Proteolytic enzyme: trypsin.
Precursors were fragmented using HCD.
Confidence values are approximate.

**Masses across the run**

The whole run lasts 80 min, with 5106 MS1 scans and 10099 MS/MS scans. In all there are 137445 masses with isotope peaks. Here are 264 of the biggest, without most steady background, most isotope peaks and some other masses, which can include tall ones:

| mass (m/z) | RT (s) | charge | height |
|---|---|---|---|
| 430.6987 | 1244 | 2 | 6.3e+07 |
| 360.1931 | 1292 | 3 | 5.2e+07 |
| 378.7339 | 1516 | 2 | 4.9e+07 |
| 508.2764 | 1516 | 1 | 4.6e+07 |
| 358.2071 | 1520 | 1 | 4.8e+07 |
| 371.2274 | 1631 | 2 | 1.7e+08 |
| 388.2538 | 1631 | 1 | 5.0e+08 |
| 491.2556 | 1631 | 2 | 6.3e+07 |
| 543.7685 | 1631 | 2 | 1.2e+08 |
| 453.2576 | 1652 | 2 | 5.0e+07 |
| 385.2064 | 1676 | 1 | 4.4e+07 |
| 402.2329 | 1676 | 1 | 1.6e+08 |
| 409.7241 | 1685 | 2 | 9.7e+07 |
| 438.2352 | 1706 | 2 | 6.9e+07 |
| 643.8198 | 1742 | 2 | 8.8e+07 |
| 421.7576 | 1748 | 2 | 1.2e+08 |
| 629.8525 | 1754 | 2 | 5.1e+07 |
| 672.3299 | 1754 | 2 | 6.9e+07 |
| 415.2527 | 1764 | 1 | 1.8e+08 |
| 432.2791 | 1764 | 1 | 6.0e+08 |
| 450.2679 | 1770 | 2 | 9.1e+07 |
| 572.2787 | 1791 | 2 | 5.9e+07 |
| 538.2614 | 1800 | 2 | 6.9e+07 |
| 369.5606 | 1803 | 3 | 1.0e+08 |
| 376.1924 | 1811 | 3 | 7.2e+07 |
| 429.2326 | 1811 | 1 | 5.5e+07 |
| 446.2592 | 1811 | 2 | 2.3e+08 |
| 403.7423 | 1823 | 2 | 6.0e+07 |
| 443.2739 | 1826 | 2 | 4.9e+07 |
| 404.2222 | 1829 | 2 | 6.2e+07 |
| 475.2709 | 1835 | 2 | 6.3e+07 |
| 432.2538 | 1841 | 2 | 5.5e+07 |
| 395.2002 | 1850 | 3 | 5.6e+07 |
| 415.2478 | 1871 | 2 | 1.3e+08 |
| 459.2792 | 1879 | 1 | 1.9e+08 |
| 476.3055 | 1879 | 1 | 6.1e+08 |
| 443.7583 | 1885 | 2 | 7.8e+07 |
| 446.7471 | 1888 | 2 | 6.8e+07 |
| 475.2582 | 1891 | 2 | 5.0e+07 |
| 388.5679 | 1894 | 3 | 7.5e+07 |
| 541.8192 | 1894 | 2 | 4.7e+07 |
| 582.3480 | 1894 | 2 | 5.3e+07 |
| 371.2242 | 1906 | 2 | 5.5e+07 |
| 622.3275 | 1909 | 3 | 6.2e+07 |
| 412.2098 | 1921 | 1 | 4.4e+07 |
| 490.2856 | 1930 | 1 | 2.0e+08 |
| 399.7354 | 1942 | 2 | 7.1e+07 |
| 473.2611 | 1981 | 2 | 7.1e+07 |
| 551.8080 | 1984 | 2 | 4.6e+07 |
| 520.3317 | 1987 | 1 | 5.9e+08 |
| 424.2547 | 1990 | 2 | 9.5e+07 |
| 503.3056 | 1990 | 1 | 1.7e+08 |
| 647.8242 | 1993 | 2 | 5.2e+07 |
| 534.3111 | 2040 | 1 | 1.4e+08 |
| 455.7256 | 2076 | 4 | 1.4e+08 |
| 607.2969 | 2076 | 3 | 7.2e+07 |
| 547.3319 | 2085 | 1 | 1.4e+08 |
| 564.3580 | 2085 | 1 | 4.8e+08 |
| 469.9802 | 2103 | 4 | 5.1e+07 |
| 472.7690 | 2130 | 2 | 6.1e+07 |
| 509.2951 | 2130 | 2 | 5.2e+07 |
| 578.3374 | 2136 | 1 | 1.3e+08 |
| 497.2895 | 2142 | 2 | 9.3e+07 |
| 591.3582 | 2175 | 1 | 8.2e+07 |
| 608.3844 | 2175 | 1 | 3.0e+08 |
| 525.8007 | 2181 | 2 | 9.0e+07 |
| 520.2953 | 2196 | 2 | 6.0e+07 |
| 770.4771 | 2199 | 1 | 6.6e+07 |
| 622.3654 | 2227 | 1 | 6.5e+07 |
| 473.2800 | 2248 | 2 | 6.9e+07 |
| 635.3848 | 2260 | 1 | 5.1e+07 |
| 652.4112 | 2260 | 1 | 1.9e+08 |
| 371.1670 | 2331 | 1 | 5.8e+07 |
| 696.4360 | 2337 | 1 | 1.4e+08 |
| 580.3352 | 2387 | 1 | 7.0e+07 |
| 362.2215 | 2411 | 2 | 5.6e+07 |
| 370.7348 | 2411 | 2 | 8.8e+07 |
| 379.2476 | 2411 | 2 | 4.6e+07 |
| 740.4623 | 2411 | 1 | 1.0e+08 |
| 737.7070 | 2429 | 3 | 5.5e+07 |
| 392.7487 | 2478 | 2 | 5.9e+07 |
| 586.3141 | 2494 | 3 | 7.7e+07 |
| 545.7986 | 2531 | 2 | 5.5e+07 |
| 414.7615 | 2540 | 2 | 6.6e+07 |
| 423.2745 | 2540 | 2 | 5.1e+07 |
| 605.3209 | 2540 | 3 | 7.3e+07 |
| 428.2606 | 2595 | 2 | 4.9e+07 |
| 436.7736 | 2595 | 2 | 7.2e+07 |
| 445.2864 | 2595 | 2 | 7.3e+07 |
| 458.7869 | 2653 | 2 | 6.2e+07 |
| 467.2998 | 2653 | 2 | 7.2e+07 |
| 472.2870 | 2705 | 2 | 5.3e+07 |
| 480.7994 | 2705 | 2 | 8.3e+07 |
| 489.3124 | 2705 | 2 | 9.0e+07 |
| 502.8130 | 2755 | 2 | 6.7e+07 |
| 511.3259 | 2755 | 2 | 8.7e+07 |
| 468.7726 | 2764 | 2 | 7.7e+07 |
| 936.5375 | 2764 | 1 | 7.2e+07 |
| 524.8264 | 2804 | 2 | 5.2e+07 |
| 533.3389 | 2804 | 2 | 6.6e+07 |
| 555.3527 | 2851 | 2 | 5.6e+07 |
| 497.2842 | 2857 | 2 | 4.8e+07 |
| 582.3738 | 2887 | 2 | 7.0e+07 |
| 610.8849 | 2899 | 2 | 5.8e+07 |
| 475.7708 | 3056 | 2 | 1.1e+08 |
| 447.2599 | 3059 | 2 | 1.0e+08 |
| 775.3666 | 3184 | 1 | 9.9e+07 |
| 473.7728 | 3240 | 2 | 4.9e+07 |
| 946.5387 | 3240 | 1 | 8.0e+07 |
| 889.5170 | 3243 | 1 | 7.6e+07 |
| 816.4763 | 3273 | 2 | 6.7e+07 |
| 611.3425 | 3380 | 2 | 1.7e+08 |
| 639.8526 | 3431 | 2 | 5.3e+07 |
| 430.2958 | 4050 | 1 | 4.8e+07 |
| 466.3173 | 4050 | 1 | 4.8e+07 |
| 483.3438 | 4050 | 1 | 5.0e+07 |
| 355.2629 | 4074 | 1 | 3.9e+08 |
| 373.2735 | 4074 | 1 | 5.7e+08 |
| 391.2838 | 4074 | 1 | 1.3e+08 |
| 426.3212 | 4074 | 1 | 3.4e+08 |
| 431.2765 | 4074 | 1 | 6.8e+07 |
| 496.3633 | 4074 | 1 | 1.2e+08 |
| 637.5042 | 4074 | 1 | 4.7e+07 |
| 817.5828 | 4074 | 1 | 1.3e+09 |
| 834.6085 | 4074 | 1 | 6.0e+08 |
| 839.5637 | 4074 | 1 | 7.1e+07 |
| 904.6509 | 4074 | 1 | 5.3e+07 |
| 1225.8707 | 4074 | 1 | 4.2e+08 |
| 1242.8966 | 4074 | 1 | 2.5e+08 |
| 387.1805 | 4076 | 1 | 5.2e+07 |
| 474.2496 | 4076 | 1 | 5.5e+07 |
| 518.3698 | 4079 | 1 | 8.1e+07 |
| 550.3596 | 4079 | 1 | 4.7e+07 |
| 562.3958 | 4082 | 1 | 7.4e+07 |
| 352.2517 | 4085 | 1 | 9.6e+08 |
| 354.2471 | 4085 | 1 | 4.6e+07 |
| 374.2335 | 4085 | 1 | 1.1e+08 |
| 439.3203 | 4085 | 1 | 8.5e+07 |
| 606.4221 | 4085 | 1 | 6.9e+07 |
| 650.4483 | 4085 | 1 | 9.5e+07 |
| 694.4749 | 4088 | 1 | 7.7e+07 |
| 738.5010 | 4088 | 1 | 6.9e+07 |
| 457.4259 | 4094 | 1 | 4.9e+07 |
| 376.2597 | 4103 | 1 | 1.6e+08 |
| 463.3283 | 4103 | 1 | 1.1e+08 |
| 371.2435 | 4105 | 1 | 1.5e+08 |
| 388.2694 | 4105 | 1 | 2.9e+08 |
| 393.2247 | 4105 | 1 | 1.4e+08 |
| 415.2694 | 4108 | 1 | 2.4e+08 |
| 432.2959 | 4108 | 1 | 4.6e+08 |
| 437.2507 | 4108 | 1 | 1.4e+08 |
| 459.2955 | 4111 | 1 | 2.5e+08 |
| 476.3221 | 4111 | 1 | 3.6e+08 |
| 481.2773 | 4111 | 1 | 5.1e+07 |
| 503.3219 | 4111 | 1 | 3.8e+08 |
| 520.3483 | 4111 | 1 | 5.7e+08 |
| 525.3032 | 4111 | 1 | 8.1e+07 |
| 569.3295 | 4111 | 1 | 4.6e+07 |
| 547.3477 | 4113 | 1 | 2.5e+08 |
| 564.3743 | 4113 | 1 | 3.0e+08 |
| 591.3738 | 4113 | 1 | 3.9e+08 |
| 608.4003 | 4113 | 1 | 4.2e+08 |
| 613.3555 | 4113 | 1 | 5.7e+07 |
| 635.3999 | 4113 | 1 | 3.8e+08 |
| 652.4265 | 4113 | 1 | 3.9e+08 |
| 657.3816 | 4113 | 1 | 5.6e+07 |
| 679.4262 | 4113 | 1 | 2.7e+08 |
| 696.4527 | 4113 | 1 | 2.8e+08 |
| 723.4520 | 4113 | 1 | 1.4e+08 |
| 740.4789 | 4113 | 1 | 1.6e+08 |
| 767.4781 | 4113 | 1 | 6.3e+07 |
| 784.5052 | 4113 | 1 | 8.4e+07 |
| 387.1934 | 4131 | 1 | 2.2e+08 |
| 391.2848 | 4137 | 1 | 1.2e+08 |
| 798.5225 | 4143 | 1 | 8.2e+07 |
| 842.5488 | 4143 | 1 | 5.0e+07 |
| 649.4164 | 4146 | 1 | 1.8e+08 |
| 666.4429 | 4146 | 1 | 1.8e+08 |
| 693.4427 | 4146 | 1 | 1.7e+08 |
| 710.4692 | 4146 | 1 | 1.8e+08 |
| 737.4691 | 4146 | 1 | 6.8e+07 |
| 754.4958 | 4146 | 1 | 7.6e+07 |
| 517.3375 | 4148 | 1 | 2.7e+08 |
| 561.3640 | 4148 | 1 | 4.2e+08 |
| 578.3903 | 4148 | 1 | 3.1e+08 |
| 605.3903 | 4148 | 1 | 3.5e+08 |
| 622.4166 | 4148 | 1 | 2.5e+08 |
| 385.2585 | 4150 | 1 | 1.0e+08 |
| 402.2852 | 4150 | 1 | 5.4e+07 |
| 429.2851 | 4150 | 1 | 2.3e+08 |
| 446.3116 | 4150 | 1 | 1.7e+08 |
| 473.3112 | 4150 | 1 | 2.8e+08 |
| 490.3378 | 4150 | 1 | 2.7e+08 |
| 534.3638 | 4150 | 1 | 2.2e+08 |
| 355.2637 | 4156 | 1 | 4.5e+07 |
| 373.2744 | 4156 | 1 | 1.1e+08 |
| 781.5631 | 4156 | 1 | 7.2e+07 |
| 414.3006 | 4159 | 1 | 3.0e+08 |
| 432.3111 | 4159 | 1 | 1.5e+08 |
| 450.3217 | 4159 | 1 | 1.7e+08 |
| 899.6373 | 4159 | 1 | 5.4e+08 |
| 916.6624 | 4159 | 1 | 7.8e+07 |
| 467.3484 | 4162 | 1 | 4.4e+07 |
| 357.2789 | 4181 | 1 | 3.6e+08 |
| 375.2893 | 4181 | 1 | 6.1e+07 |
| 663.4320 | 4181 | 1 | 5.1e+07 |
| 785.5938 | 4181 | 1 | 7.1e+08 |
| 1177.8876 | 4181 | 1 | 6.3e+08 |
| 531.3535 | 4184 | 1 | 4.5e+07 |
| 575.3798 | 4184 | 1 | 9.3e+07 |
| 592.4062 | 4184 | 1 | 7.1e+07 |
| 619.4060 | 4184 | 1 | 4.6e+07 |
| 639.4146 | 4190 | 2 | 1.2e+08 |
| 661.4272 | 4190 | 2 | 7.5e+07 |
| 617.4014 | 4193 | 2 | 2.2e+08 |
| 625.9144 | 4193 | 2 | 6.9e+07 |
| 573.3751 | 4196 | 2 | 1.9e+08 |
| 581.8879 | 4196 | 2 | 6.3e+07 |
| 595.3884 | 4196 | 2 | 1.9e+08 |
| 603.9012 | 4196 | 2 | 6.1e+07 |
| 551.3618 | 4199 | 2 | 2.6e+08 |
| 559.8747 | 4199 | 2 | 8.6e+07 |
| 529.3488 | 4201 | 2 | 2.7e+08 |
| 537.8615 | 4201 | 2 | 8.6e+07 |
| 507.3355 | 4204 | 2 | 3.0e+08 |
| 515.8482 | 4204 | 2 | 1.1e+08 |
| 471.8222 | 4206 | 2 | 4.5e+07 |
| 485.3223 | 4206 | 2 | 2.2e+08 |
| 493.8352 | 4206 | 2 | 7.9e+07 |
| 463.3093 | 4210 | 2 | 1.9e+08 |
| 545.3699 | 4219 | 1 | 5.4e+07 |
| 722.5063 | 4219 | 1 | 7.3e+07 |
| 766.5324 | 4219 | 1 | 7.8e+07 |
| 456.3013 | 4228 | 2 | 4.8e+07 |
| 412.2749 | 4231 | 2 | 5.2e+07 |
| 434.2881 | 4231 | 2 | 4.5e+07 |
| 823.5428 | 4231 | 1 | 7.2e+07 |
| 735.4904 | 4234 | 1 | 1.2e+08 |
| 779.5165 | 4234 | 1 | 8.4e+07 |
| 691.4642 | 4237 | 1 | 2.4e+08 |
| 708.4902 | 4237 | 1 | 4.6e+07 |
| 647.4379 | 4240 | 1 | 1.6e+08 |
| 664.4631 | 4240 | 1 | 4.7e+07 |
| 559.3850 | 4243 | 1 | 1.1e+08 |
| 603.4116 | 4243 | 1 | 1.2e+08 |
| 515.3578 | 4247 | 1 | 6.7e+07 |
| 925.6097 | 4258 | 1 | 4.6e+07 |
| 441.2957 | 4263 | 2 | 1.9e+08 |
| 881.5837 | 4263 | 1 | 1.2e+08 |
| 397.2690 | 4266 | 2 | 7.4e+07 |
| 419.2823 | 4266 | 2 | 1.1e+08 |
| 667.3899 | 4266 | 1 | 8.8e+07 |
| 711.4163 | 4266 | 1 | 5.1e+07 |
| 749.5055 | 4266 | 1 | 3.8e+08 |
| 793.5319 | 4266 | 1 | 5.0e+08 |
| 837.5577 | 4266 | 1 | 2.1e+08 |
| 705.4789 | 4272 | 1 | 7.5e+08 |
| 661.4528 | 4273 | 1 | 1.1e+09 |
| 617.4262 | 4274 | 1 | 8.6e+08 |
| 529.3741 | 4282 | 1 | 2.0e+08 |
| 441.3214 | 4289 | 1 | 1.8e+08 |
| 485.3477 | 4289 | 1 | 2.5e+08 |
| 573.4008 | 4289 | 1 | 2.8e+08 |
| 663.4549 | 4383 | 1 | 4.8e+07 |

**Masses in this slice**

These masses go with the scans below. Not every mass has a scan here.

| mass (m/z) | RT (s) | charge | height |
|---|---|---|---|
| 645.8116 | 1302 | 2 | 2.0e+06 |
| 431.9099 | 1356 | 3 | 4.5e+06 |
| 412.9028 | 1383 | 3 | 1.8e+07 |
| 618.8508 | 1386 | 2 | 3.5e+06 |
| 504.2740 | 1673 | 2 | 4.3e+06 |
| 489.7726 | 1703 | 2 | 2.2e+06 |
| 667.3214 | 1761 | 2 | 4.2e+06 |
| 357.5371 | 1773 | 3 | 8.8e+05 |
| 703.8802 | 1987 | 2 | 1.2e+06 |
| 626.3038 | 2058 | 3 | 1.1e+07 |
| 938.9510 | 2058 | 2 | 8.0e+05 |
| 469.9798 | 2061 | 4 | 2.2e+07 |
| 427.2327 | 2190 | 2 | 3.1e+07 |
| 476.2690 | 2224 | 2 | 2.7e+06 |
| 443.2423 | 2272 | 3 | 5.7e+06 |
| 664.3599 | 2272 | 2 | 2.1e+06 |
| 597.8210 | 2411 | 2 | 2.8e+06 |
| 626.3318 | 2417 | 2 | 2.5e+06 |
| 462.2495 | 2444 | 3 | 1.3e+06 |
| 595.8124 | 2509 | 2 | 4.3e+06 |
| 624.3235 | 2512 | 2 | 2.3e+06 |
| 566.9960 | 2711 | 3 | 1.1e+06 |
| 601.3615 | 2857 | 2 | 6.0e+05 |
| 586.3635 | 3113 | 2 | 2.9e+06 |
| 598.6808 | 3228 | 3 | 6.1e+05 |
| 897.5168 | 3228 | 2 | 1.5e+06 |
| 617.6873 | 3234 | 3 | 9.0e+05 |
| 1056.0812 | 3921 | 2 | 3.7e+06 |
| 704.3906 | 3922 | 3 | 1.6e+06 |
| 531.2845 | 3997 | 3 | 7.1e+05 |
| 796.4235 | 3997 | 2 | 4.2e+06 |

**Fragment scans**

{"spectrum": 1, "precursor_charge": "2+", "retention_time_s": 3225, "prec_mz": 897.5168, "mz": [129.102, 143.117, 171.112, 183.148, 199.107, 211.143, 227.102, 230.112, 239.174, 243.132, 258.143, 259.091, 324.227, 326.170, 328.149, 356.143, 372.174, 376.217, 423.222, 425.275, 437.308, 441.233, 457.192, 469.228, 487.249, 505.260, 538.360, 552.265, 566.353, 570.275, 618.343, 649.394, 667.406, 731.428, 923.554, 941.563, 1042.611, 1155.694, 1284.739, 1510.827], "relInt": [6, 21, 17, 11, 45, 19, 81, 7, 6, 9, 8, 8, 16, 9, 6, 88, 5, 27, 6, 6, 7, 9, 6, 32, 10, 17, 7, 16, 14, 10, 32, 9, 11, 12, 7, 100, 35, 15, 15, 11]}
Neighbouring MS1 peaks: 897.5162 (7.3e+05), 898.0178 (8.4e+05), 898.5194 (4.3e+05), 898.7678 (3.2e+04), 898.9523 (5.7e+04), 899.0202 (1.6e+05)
Candidates:
#1 GLLPEELTPLILETQK, 99%
Ions assigned: y1-H2O (129.102), a2 (143.117), b2 (171.112), internal LP-CO (183.148), internal TP (199.107), internal LP (211.143), internal PE (227.102), internal TQ (230.112), internal EL (243.132), y2-NH3 (258.143), internal EE (259.091), internal LLP (324.227), internal PEE (356.143), internal EEL (372.174), y3 (376.217), internal LTPL (425.275), internal PLIL (437.308), internal ELTP (441.233), internal LPEE (469.228), y4-H2O (487.249), y4 (505.260), internal PLILE (566.353), internal PEELT (570.275), y5 (618.343), y6 (731.428), y8-H2O (923.554), y8 (941.563), y9 (1042.611), y10 (1155.694), y11 (1284.739), y13 (1510.827)

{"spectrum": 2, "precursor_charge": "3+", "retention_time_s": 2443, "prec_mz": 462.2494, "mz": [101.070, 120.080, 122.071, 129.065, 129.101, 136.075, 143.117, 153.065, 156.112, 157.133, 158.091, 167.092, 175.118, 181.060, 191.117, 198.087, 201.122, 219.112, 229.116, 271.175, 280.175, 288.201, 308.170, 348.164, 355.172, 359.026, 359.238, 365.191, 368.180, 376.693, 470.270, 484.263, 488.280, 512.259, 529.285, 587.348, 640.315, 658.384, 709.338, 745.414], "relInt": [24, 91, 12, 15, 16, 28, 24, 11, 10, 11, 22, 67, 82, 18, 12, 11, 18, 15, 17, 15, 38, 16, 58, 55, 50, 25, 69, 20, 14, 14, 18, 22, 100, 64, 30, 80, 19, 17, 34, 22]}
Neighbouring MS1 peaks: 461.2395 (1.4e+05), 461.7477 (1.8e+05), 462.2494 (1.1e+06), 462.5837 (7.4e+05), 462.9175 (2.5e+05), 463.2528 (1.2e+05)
Candidates:
#1 (cam)-HLGFQSAVEALR, 50%
#2 H(cam)LGFQSAVEALR, 25%
#3 anything else, 25%
The peaks do not settle the modification site.
Ions assigned for the leading candidate: Imm-Q (101.070), Imm-F (120.080), y1-NH3 (158.091), a1 (167.092), y1 (175.118), internal VE-CO (201.122), internal VE (229.116), y2-NH3 (271.175), a2 (280.175), y2 (288.201), b2 (308.170), b6-H2O^2+ (355.172), y3 (359.238), b3 (365.191), y4-H2O (470.270), a4 (484.263), y4 (488.280), b4 (512.259), y5 (587.348), b5 (640.315), y6 (658.384), b6-H2O (709.338), y7 (745.414)

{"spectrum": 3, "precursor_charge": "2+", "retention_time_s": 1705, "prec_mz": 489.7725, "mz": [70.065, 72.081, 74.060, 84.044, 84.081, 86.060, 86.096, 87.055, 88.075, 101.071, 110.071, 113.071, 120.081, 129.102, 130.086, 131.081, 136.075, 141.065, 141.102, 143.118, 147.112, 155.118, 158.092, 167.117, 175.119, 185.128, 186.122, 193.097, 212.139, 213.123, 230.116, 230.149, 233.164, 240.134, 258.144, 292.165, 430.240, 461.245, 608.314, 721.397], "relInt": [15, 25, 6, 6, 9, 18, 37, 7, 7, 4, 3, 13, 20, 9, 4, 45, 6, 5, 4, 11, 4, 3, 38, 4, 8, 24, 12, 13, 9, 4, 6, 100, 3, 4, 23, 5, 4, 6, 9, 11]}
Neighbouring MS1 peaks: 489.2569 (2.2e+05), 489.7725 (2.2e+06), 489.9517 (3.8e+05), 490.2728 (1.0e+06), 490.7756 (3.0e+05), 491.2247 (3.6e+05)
Candidates:
#1 (cam)-TVIFTQGR, 55%
#2 anything else, 45%
Ions assigned: Imm-V (72.081), Imm-T (74.060), Imm-Q-NH3 (84.044), Imm-L/I (86.096), Imm-Q (101.071), Imm-F (120.081), a1 (131.081), y1-NH3 (158.092), y1 (175.119), a2 (230.149), b2-H2O (240.134), b2 (258.144), y4 (461.245), y5 (608.314), y6 (721.397)

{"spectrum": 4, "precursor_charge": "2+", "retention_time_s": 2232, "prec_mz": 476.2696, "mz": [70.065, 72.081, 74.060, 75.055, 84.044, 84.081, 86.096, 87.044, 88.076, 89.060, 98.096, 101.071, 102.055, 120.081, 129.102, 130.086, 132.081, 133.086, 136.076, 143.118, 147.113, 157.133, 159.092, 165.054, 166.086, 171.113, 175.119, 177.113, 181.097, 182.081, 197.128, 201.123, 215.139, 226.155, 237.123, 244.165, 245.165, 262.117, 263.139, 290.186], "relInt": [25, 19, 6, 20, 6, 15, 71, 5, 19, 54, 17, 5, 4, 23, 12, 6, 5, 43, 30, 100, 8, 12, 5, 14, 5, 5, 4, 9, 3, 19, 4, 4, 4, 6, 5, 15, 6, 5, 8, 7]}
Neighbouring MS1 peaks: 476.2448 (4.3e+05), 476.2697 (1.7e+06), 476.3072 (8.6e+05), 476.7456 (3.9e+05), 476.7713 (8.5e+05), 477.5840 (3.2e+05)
Candidates:
#1 (cam)-IFNLYPK, 25%
#2 anything else, 75%
Ions assigned: Imm-P (70.065), Imm-K-NH3 (84.081), Imm-L/I (86.096), Imm-F (120.081), y1-H2O (129.102), y1-NH3 (130.086), Imm-Y (136.076), a1 (143.118), y1 (147.113), b1 (171.113), y2-H2O (226.155), y2 (244.165), internal FN (262.117), a2 (290.186)

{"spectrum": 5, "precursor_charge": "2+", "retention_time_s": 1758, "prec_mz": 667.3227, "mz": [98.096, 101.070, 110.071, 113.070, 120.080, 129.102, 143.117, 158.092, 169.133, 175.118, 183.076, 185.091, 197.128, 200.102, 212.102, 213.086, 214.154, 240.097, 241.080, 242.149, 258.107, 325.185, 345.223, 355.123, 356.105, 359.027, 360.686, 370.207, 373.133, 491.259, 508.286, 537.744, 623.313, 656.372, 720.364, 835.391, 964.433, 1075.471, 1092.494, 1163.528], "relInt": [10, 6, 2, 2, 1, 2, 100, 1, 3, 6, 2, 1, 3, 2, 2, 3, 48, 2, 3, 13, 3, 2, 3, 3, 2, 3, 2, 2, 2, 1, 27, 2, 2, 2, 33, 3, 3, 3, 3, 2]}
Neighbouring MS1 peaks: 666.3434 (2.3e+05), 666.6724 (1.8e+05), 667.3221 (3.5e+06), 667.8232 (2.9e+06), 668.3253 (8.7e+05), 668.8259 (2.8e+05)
Candidates:
#1 (cam)-LAQEDPDYGLR, 90%
Ions assigned: Imm-Q (101.070), a1 (143.117), y1-NH3 (158.092), y1 (175.118), internal DP-CO (185.091), internal AQ (200.102), internal DP (213.086), a2 (214.154), internal QE-H2O (240.097), b2 (242.149), internal QE (258.107), y3 (345.223), internal QED-H2O (355.123), y6^2+ (360.686), b3 (370.207), internal QED (373.133), y4-NH3 (491.259), y4 (508.286), y9-H2O^2+ (537.744), y5 (623.313), y6 (720.364), y7 (835.391), y8 (964.433), y9-NH3 (1075.471), y9 (1092.494), y10 (1163.528)

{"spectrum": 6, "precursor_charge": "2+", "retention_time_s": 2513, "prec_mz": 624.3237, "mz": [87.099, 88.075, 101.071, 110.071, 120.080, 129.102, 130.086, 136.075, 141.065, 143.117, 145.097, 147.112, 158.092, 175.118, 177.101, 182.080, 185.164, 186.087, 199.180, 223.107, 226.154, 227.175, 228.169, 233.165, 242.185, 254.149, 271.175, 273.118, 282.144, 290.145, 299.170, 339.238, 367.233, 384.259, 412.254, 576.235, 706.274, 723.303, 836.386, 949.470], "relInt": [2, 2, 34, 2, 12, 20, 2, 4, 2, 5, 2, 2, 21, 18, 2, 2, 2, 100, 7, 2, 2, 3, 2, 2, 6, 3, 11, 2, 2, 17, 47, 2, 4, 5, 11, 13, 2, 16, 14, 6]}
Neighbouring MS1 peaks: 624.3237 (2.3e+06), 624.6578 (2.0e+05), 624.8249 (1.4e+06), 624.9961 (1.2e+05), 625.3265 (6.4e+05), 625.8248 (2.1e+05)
Candidates:
#1 (cam)-AGLILFGNDDR, 75%
#2 anything else, 25%
Ions assigned: a1 (101.071), Imm-F (120.080), a2 (158.092), y1 (175.118), b2 (186.087), internal LI-CO (199.180), internal LI (227.175), a3 (271.175), y2-NH3 (273.118), y2 (290.145), b3 (299.170), a4 (384.259), b4 (412.254), y5 (576.235), y6-NH3 (706.274), y6 (723.303), y7 (836.386), y8 (949.470)

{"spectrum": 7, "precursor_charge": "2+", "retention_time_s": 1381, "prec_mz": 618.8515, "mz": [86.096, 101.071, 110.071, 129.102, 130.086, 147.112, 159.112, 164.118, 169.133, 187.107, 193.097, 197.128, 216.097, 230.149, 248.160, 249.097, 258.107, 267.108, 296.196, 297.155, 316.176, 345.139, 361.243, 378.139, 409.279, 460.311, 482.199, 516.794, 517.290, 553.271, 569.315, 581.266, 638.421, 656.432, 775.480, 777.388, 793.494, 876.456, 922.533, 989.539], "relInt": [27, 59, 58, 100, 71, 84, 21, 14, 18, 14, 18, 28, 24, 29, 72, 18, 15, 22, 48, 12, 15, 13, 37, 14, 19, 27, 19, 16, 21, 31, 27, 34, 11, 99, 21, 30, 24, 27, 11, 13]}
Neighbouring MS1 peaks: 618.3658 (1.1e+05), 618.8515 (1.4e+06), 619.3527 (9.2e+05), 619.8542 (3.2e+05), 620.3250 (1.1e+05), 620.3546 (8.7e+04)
Candidates:
#1 VSQEHPVVLTK, 99%
Ions assigned: Imm-L/I (86.096), Imm-Q (101.071), Imm-H (110.071), y1-H2O (129.102), y1-NH3 (130.086), y1 (147.112), a2 (159.112), internal PV-CO (169.133), b2 (187.107), internal PV (197.128), internal SQ (216.097), y2-H2O (230.149), y2 (248.160), internal EH-H2O (249.097), internal QE (258.107), internal EH (267.108), internal PVV (296.196), b3-H2O (297.155), internal SQE (345.139), y3 (361.243), internal PVVL (409.279), y4 (460.311), internal SQEH (482.199), y9-H2O^2+ (516.794), y9-NH3^2+ (517.290), a5 (553.271), y10^2+ (569.315), b5 (581.266), y6-H2O (638.421), y6 (656.432), y7-H2O (775.480), b7 (777.388), y7 (793.494), b8 (876.456), y8 (922.533), b9 (989.539)

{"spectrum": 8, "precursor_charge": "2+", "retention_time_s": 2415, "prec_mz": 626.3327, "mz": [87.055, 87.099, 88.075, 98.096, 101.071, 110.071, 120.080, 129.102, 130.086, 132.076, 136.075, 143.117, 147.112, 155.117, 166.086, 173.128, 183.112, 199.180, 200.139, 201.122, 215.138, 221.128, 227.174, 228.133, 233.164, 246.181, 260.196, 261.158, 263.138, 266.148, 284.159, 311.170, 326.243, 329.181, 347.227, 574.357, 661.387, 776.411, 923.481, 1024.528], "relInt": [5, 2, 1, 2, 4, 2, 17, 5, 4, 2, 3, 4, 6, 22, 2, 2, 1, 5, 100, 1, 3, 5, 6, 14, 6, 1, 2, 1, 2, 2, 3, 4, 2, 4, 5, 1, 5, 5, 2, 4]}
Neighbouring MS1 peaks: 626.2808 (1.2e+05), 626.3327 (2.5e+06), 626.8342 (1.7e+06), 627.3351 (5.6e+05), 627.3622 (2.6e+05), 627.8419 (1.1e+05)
Candidates:
#1 (cam)-GITFDSGGISIK, 70%
#2 anything else, 30%
Ions assigned: a1 (87.055), Imm-F (120.080), y1-H2O (129.102), y1-NH3 (130.086), y1 (147.112), internal IS-CO (173.128), internal IS-H2O (183.112), a2 (200.139), internal IS (201.122), internal IT (215.138), b2 (228.133), y2 (260.196), b3-H2O (311.170), b3 (329.181), y3 (347.227), y6 (574.357), y7 (661.387), y8 (776.411), y9 (923.481), y10 (1024.528)

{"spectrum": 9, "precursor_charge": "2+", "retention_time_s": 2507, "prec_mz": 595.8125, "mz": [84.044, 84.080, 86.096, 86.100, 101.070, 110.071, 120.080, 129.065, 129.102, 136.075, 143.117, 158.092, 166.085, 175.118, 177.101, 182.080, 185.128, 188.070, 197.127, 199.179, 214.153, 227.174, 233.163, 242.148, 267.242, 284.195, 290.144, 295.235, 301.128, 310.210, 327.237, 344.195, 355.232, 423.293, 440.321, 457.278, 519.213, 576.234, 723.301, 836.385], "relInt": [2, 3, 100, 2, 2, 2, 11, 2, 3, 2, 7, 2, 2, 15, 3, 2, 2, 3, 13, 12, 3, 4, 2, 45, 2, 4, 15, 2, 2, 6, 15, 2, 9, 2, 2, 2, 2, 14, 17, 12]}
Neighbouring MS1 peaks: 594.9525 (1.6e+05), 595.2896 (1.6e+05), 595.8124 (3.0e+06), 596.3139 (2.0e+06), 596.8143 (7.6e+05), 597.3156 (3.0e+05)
Candidates:
#1 AGLILFGNDDR, 99%
Ions assigned: Imm-L/I (86.096), a2 (101.070), Imm-F (120.080), b2 (129.065), y1-NH3 (158.092), y1 (175.118), internal LI-CO (199.179), a3 (214.153), internal LI (227.174), b3 (242.148), internal GLI (284.195), y2 (290.144), a4 (327.237), b4 (355.232), y4 (519.213), y5 (576.234), y6 (723.301), y7 (836.385)

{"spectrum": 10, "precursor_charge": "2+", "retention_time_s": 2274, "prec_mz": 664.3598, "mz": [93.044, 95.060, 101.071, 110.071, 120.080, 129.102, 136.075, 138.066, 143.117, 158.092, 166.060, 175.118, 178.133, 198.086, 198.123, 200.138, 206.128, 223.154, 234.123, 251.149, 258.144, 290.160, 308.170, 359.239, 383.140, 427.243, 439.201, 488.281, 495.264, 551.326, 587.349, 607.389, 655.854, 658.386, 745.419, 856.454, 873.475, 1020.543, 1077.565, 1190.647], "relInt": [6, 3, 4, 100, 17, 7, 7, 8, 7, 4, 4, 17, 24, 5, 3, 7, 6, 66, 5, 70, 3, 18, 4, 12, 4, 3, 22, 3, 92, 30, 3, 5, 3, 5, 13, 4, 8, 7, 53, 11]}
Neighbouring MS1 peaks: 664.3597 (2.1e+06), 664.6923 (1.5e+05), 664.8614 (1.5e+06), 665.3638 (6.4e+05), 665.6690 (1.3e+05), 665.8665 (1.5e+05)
Candidates:
#1 HLGFQSAVEALR, 99%
Ions assigned: Imm-Q (101.071), Imm-H (110.071), Imm-F (120.080), y1-NH3 (158.092), y1 (175.118), a2 (223.154), b2 (251.149), internal SAV (258.144), b3-H2O (290.160), b3 (308.170), y3 (359.239), y4 (488.281), y5 (587.349), y6 (658.386), y7 (745.419), y8-NH3 (856.454), y8 (873.475), y9 (1020.543), y10 (1077.565), y11 (1190.647)

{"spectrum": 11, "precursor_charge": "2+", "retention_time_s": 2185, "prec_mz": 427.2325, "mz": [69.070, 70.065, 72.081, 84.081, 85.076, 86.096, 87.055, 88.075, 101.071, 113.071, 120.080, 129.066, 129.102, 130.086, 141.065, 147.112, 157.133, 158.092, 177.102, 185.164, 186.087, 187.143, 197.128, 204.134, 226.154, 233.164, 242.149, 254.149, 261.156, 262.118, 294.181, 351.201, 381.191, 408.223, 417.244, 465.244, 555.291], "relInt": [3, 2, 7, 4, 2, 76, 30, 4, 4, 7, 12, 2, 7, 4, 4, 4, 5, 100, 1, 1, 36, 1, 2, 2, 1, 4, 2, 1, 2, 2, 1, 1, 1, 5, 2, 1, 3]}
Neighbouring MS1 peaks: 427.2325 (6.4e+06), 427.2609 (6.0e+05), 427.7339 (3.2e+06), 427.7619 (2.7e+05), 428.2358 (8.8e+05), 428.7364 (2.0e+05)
Candidates:
#1 (cam)-GAIFGGFK, 70%
#2 anything else, 30%
Ions assigned: Imm-K-NH3 (84.081), Imm-L/I (86.096), a1 (87.055), Imm-F (120.080), y1-H2O (129.102), y1-NH3 (130.086), y1 (147.112), a2 (158.092), b2 (186.087), internal FGG (262.118), y2 (294.181), y3 (351.201), y4 (408.223), y5 (555.291)

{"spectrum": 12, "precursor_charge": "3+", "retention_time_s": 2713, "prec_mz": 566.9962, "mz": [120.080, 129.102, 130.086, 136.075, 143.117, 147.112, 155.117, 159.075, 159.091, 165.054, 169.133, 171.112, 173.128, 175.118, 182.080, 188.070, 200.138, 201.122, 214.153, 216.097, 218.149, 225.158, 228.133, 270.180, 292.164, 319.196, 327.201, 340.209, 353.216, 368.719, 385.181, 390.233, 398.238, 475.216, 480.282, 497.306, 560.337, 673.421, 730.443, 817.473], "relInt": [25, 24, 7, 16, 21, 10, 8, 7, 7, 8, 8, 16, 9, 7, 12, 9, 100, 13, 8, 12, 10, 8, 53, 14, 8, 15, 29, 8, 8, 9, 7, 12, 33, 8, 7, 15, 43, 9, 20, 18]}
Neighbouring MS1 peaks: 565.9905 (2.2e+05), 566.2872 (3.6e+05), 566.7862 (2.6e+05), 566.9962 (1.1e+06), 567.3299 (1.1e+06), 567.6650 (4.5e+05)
Candidates:
#1 (cam)-GLVAVVTGGASGLGLATAK, 70%
#2 anything else, 30%
Ions assigned: y1-H2O (129.102), y1-NH3 (130.086), internal VA-CO (143.117), y1 (147.112), internal TG (159.075), internal VA (171.112), a2 (200.138), y2-NH3 (201.122), internal TGG (216.097), y2 (218.149), b2 (228.133), internal VAV (270.180), y3 (319.196), b3 (327.201), y4 (390.233), b4 (398.238), b5 (497.306), y6 (560.337), y7 (673.421), y8 (730.443), y9 (817.473)

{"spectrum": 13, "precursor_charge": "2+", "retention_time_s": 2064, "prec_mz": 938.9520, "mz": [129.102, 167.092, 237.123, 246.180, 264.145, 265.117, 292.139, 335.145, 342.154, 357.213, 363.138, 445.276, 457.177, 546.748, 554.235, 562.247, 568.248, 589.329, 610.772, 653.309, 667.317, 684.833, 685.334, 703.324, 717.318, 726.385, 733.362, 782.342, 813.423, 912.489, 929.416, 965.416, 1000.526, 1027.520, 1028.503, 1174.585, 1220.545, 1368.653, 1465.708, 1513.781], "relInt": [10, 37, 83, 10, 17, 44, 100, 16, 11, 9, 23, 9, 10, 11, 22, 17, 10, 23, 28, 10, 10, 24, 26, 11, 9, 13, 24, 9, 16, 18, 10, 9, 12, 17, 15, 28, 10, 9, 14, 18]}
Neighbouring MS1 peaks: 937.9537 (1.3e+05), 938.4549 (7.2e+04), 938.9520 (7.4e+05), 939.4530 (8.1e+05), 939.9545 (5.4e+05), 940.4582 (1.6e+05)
Candidates:
#1 TYFPH(cam)FDVSHGSAQVK, 90%
Ions assigned: y1-H2O (129.102), a2 (237.123), y2 (246.180), internal PH(cam)-CO (264.145), b2 (265.117), internal PH(cam) (292.139), internal H(cam)F (342.154), y3-NH3 (357.213), y4 (445.276), internal PH(cam)FD (554.235), y6 (589.329), y12^2+ (684.833), y12^2+ isotope (685.334), b5 (703.324), y7 (726.385), y13^2+ (733.362), y8 (813.423), y9 (912.489), b7 (965.416), y10 (1027.520), y11 (1174.585), y12 (1368.653), y13 (1465.708)

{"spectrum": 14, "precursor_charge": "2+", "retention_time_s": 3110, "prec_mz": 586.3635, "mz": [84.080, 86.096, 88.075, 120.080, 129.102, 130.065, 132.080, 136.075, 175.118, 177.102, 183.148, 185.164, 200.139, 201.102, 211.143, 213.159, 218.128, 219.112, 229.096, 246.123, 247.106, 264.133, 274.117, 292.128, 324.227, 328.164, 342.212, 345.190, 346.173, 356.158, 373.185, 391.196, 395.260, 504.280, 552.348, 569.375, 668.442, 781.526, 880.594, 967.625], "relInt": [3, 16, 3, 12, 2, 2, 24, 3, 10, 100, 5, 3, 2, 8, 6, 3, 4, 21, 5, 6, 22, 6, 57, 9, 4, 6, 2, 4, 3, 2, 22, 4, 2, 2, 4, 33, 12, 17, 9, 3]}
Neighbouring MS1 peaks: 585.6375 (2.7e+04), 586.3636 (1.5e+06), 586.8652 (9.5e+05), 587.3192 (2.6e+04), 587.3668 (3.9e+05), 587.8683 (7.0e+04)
Candidates:
#1 (cam)-FSVLVPLLAR, 90%
Ions assigned: Imm-L/I (86.096), Imm-F (120.080), y1 (175.118), a1 (177.102), internal PL-CO (183.148), internal VL-CO (185.164), internal PL (211.143), internal VL (213.159), a2 (264.133), b2-H2O (274.117), b2 (292.128), internal PLL (324.227), y3-NH3 (342.212), b3-H2O (373.185), b3 (391.196), b4 (504.280), y5-NH3 (552.348), y5 (569.375), y6 (668.442), y7 (781.526), y8 (880.594), y9 (967.625)

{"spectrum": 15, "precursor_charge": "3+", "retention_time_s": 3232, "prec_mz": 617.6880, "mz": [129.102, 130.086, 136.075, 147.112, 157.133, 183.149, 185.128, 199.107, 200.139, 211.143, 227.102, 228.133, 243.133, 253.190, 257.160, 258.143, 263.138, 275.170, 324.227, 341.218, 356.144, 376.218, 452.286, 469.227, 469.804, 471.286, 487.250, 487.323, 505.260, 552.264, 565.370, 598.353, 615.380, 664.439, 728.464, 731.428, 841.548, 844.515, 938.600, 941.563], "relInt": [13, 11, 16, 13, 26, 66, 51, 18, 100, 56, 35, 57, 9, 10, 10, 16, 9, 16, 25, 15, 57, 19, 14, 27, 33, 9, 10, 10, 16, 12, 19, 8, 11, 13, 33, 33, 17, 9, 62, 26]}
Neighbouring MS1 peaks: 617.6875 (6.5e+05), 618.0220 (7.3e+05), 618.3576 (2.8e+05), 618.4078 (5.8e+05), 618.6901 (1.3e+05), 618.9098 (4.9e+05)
Relative to scan 1, this peptide measures about 57.02 Da heavier. Shared peaks include scan 1's y3, y4, y6 and y8. Shifted by that mass: that scan's b2 to 228.133.
Candidates:
#1 (cam)-GLLPEELTPLILETQK, 70%
#2 anything else, 30%
Ions assigned: y1-H2O (129.102), y1-NH3 (130.086), y1 (147.112), a2 (200.139), b2 (228.133), y2-H2O (257.160), y2-NH3 (258.143), y2 (275.170), internal LLP (324.227), b3 (341.218), internal PEE (356.144), y3 (376.218), internal LPEE (469.227), y8^2+ (471.286), y4-H2O (487.250), y4 (505.260), y6 (731.428), y7 (844.515), y8 (941.563)

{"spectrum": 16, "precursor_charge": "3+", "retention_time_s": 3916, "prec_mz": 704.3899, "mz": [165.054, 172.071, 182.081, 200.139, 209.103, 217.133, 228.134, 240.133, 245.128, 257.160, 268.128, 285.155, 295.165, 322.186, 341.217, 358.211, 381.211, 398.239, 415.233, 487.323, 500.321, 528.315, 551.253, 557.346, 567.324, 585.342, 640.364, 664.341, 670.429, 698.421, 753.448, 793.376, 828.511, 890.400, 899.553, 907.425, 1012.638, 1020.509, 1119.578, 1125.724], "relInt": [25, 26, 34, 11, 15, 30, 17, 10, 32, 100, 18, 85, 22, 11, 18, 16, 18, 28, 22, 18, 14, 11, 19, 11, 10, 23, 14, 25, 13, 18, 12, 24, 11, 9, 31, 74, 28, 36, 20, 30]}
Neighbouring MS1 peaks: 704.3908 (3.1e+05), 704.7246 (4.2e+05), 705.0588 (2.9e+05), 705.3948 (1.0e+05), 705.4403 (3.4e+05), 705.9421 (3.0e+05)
Candidates:
#1 AHLNDLENIVPFLGIGLLY, 99%
Ions assigned: y1 (182.081), b2 (209.103), internal GIG (228.134), y2 (295.165), b3 (322.186), internal LGIG (341.217), internal PFL (358.211), internal PFLG (415.233), internal PFLGI (528.315), b5 (551.253), internal PFLGIG (585.342), b6 (664.341), b7 (793.376), b8-NH3 (890.400), b8 (907.425), b9 (1020.509), b10 (1119.578)

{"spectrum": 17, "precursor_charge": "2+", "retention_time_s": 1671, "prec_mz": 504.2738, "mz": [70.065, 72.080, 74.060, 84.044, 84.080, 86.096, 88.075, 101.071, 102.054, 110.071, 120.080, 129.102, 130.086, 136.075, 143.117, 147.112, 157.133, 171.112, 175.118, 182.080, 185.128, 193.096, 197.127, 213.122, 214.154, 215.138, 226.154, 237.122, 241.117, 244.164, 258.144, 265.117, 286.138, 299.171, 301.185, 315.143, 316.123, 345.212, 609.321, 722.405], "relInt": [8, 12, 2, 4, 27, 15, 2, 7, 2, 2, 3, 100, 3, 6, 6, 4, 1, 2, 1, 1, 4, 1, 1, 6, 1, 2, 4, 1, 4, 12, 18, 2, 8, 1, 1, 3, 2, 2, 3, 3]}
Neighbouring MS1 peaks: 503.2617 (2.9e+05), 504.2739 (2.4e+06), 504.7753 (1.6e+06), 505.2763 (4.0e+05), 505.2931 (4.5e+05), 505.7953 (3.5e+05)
Candidates:
#1 (cam)-VEITYTPK, 75%
#2 anything else, 25%
Ions assigned: Imm-P (70.065), Imm-V (72.080), Imm-T (74.060), Imm-E-H2O (84.044), Imm-K-NH3 (84.080), Imm-L/I (86.096), Imm-E (102.054), a1 (129.102), y1-NH3 (130.086), Imm-Y (136.075), y1 (147.112), internal IT-H2O (197.127), internal IT (215.138), y2-H2O (226.154), internal TY-CO (237.122), y2 (244.164), a2 (258.144), internal TY (265.117), b2 (286.138), y3 (345.212), y5 (609.321), y6 (722.405)

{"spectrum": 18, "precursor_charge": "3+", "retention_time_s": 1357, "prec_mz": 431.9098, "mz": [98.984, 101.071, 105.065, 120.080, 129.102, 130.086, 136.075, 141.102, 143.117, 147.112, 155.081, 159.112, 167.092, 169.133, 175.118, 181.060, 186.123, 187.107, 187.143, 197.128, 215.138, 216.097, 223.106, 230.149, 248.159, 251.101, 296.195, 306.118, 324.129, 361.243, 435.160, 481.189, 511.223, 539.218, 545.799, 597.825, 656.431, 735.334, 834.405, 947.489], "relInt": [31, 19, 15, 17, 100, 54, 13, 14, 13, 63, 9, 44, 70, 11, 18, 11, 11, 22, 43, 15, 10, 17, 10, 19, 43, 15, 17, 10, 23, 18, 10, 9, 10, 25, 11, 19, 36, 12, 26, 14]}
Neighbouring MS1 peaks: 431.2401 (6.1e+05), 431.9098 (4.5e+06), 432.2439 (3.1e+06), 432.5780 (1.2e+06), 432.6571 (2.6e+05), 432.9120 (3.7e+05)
Against scan 7, the neutral mass is about 57.02 Da heavier. Shared peaks include that scan's b2, y1, y2, y3 and y6. Moved by the same mass, divided by the ion's charge: scan 7's b7 to 834.405, y10^2+ to 597.825.
Candidates:
#1 VSQEH(cam)PVVLTK, 65%
#2 VSQE(cam)HPVVLTK, 5%
#3 anything else, 30%
The peaks do not settle the modification site.
Ions assigned for the leading candidate: Imm-Q (101.071), y1-H2O (129.102), y1-NH3 (130.086), y1 (147.112), a2 (159.112), b2 (187.107), y2-H2O (230.149), y2 (248.159), internal PVV (296.195), y3 (361.243), internal SQEH(cam) (539.218), y9-NH3^2+ (545.799), y10^2+ (597.825), y6 (656.431), b6 (735.334), b7 (834.405)

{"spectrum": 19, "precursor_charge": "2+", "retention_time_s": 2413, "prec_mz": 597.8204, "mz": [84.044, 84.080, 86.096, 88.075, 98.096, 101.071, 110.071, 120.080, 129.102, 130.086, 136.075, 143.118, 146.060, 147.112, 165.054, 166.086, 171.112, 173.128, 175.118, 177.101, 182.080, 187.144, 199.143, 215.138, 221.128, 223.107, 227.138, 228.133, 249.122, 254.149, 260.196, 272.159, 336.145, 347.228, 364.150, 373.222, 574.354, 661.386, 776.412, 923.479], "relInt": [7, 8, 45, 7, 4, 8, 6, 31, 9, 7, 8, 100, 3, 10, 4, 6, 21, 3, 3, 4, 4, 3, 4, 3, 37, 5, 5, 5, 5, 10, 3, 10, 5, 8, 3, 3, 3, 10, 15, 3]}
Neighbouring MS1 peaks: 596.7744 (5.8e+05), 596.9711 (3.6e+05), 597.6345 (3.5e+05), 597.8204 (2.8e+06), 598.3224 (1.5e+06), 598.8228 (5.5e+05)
Candidates:
#1 GITFDSGGISIK, 99%
Ions assigned: Imm-K-NH3 (84.080), Imm-L/I (86.096), Imm-F (120.080), y1-H2O (129.102), y1-NH3 (130.086), a2 (143.118), y1 (147.112), b2 (171.112), internal IT-CO (187.144), internal IT (215.138), internal TF-CO (221.128), internal GGI (228.133), internal TF (249.122), b3-H2O (254.149), y2 (260.196), b3 (272.159), y3 (347.228), internal TFD (364.150), y6 (574.354), y7 (661.386), y8 (776.412), y9 (923.479)

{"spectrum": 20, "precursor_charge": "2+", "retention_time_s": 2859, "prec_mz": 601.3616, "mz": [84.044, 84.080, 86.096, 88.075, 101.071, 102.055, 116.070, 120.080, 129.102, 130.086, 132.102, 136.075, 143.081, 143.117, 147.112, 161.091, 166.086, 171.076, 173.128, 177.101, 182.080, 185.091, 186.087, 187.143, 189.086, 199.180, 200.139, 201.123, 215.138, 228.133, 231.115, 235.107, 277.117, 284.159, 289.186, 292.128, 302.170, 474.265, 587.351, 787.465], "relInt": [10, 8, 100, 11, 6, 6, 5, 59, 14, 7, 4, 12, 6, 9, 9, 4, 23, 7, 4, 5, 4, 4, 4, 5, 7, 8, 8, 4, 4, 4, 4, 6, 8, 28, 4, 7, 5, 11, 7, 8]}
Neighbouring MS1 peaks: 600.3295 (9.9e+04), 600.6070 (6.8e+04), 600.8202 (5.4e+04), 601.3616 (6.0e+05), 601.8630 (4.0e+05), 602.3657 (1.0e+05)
Candidates:
#1 STILSILGQAAK, 99%
Ions assigned: Imm-Q-NH3 (84.044), Imm-K-NH3 (84.080), Imm-L/I (86.096), Imm-Q (101.071), y1-H2O (129.102), y1-NH3 (130.086), internal AA (143.081), y1 (147.112), a2 (161.091), b2-H2O (171.076), internal GQ (186.087), internal TI-CO (187.143), b2 (189.086), y2-H2O (200.139), y2-NH3 (201.123), internal TI (215.138), b3-H2O (284.159), y3 (289.186), b3 (302.170), y5 (474.265), y6 (587.351), y8 (787.465)

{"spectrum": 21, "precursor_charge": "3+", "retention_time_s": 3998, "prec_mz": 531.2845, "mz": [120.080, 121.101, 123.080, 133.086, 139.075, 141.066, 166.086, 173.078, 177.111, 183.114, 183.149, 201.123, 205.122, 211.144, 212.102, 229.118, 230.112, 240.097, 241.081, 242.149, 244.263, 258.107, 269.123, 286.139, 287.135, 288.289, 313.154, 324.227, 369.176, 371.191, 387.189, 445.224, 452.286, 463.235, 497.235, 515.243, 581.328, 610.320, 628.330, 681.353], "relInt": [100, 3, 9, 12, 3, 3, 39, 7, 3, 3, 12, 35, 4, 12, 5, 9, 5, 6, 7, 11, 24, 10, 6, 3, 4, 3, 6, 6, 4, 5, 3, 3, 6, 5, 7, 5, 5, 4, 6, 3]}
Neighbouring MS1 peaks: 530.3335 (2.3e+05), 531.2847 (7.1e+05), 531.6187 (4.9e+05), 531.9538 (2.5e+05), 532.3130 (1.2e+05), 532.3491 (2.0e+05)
Candidates:
#1 DLGTQLAPIIQEFF, 99%
Ions assigned: Imm-F (120.080), y1 (166.086), internal PI-CO (183.149), a2 (201.123), internal PI (211.144), internal TQ-H2O (212.102), b2 (229.118), internal TQ (230.112), internal QE-H2O (240.097), internal QL (242.149), internal QE (258.107), internal GTQ-H2O (269.123), b3 (286.139), internal GTQ (287.135), y2 (313.154), internal PII (324.227), b4-H2O (369.176), internal IQE (371.191), b4 (387.189), internal PIIQ (452.286), b5-H2O (497.235), b5 (515.243), internal PIIQE (581.328), b6-H2O (610.320), b6 (628.330), b7-H2O (681.353)

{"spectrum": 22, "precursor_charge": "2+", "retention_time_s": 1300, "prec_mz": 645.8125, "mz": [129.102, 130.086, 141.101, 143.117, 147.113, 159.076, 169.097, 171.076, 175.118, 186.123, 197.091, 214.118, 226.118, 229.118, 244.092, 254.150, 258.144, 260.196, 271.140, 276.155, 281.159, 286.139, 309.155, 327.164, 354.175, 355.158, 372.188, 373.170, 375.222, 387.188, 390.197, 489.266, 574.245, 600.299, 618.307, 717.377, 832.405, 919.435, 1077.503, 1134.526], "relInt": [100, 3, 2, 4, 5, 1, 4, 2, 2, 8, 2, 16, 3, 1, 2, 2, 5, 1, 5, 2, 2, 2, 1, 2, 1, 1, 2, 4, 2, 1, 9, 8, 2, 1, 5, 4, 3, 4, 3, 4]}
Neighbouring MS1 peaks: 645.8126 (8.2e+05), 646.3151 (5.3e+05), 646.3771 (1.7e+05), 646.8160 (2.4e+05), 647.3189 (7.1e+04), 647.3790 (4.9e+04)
Candidates:
#1 (cam)-VGGTSDVEVNEK, 90%
Ions assigned: a1 (129.102), y1-NH3 (130.086), y1 (147.113), internal GT (159.076), a2 (186.123), b2 (214.118), internal VE (229.118), internal NE (244.092), y2-H2O (258.144), b3 (271.140), y2 (276.155), b4-H2O (354.175), b4 (372.188), y3-NH3 (373.170), y3 (390.197), y4 (489.266), b6 (574.245), y5-H2O (600.299), y5 (618.307), y6 (717.377), y7 (832.405), y8 (919.435), y10 (1077.503), y11 (1134.526)

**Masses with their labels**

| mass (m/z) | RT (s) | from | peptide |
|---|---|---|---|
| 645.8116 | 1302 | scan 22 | (cam)-VGGTSDVEVNEK |
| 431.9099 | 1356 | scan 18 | VSQEH(cam)PVVLTK (uncertain) |
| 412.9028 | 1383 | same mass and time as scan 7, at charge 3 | VSQEHPVVLTK |
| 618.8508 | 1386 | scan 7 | VSQEHPVVLTK |
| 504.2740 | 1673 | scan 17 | (cam)-VEITYTPK (uncertain) |
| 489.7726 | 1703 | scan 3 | (cam)-TVIFTQGR (uncertain) |
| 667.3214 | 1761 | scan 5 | (cam)-LAQEDPDYGLR |
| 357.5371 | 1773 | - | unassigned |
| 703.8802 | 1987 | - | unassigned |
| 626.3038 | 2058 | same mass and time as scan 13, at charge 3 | TYFPH(cam)FDVSHGSAQVK |
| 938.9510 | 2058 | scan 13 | TYFPH(cam)FDVSHGSAQVK |
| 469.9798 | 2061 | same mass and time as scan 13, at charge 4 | TYFPH(cam)FDVSHGSAQVK |
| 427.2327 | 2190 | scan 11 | (cam)-GAIFGGFK (uncertain) |
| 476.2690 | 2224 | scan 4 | (cam)-IFNLYPK (only a guess) |
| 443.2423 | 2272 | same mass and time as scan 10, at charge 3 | HLGFQSAVEALR |
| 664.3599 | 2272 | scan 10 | HLGFQSAVEALR |
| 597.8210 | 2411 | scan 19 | GITFDSGGISIK |
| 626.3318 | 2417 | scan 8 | (cam)-GITFDSGGISIK (uncertain) |
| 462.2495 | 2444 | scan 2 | (cam)-HLGFQSAVEALR (only a guess) |
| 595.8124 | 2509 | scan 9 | AGLILFGNDDR |
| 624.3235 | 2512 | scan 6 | (cam)-AGLILFGNDDR (uncertain) |
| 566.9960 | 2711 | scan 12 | (cam)-GLVAVVTGGASGLGLATAK (uncertain) |
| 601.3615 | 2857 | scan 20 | STILSILGQAAK |
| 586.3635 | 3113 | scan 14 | (cam)-FSVLVPLLAR |
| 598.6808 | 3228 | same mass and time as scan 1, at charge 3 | GLLPEELTPLILETQK |
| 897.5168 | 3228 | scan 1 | GLLPEELTPLILETQK |
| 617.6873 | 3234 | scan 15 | (cam)-GLLPEELTPLILETQK (uncertain) |
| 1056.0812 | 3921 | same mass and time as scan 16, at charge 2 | AHLNDLENIVPFLGIGLLY |
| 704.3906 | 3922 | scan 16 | AHLNDLENIVPFLGIGLLY |
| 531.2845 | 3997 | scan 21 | DLGTQLAPIIQEFF |
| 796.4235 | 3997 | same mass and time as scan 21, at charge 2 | DLGTQLAPIIQEFF |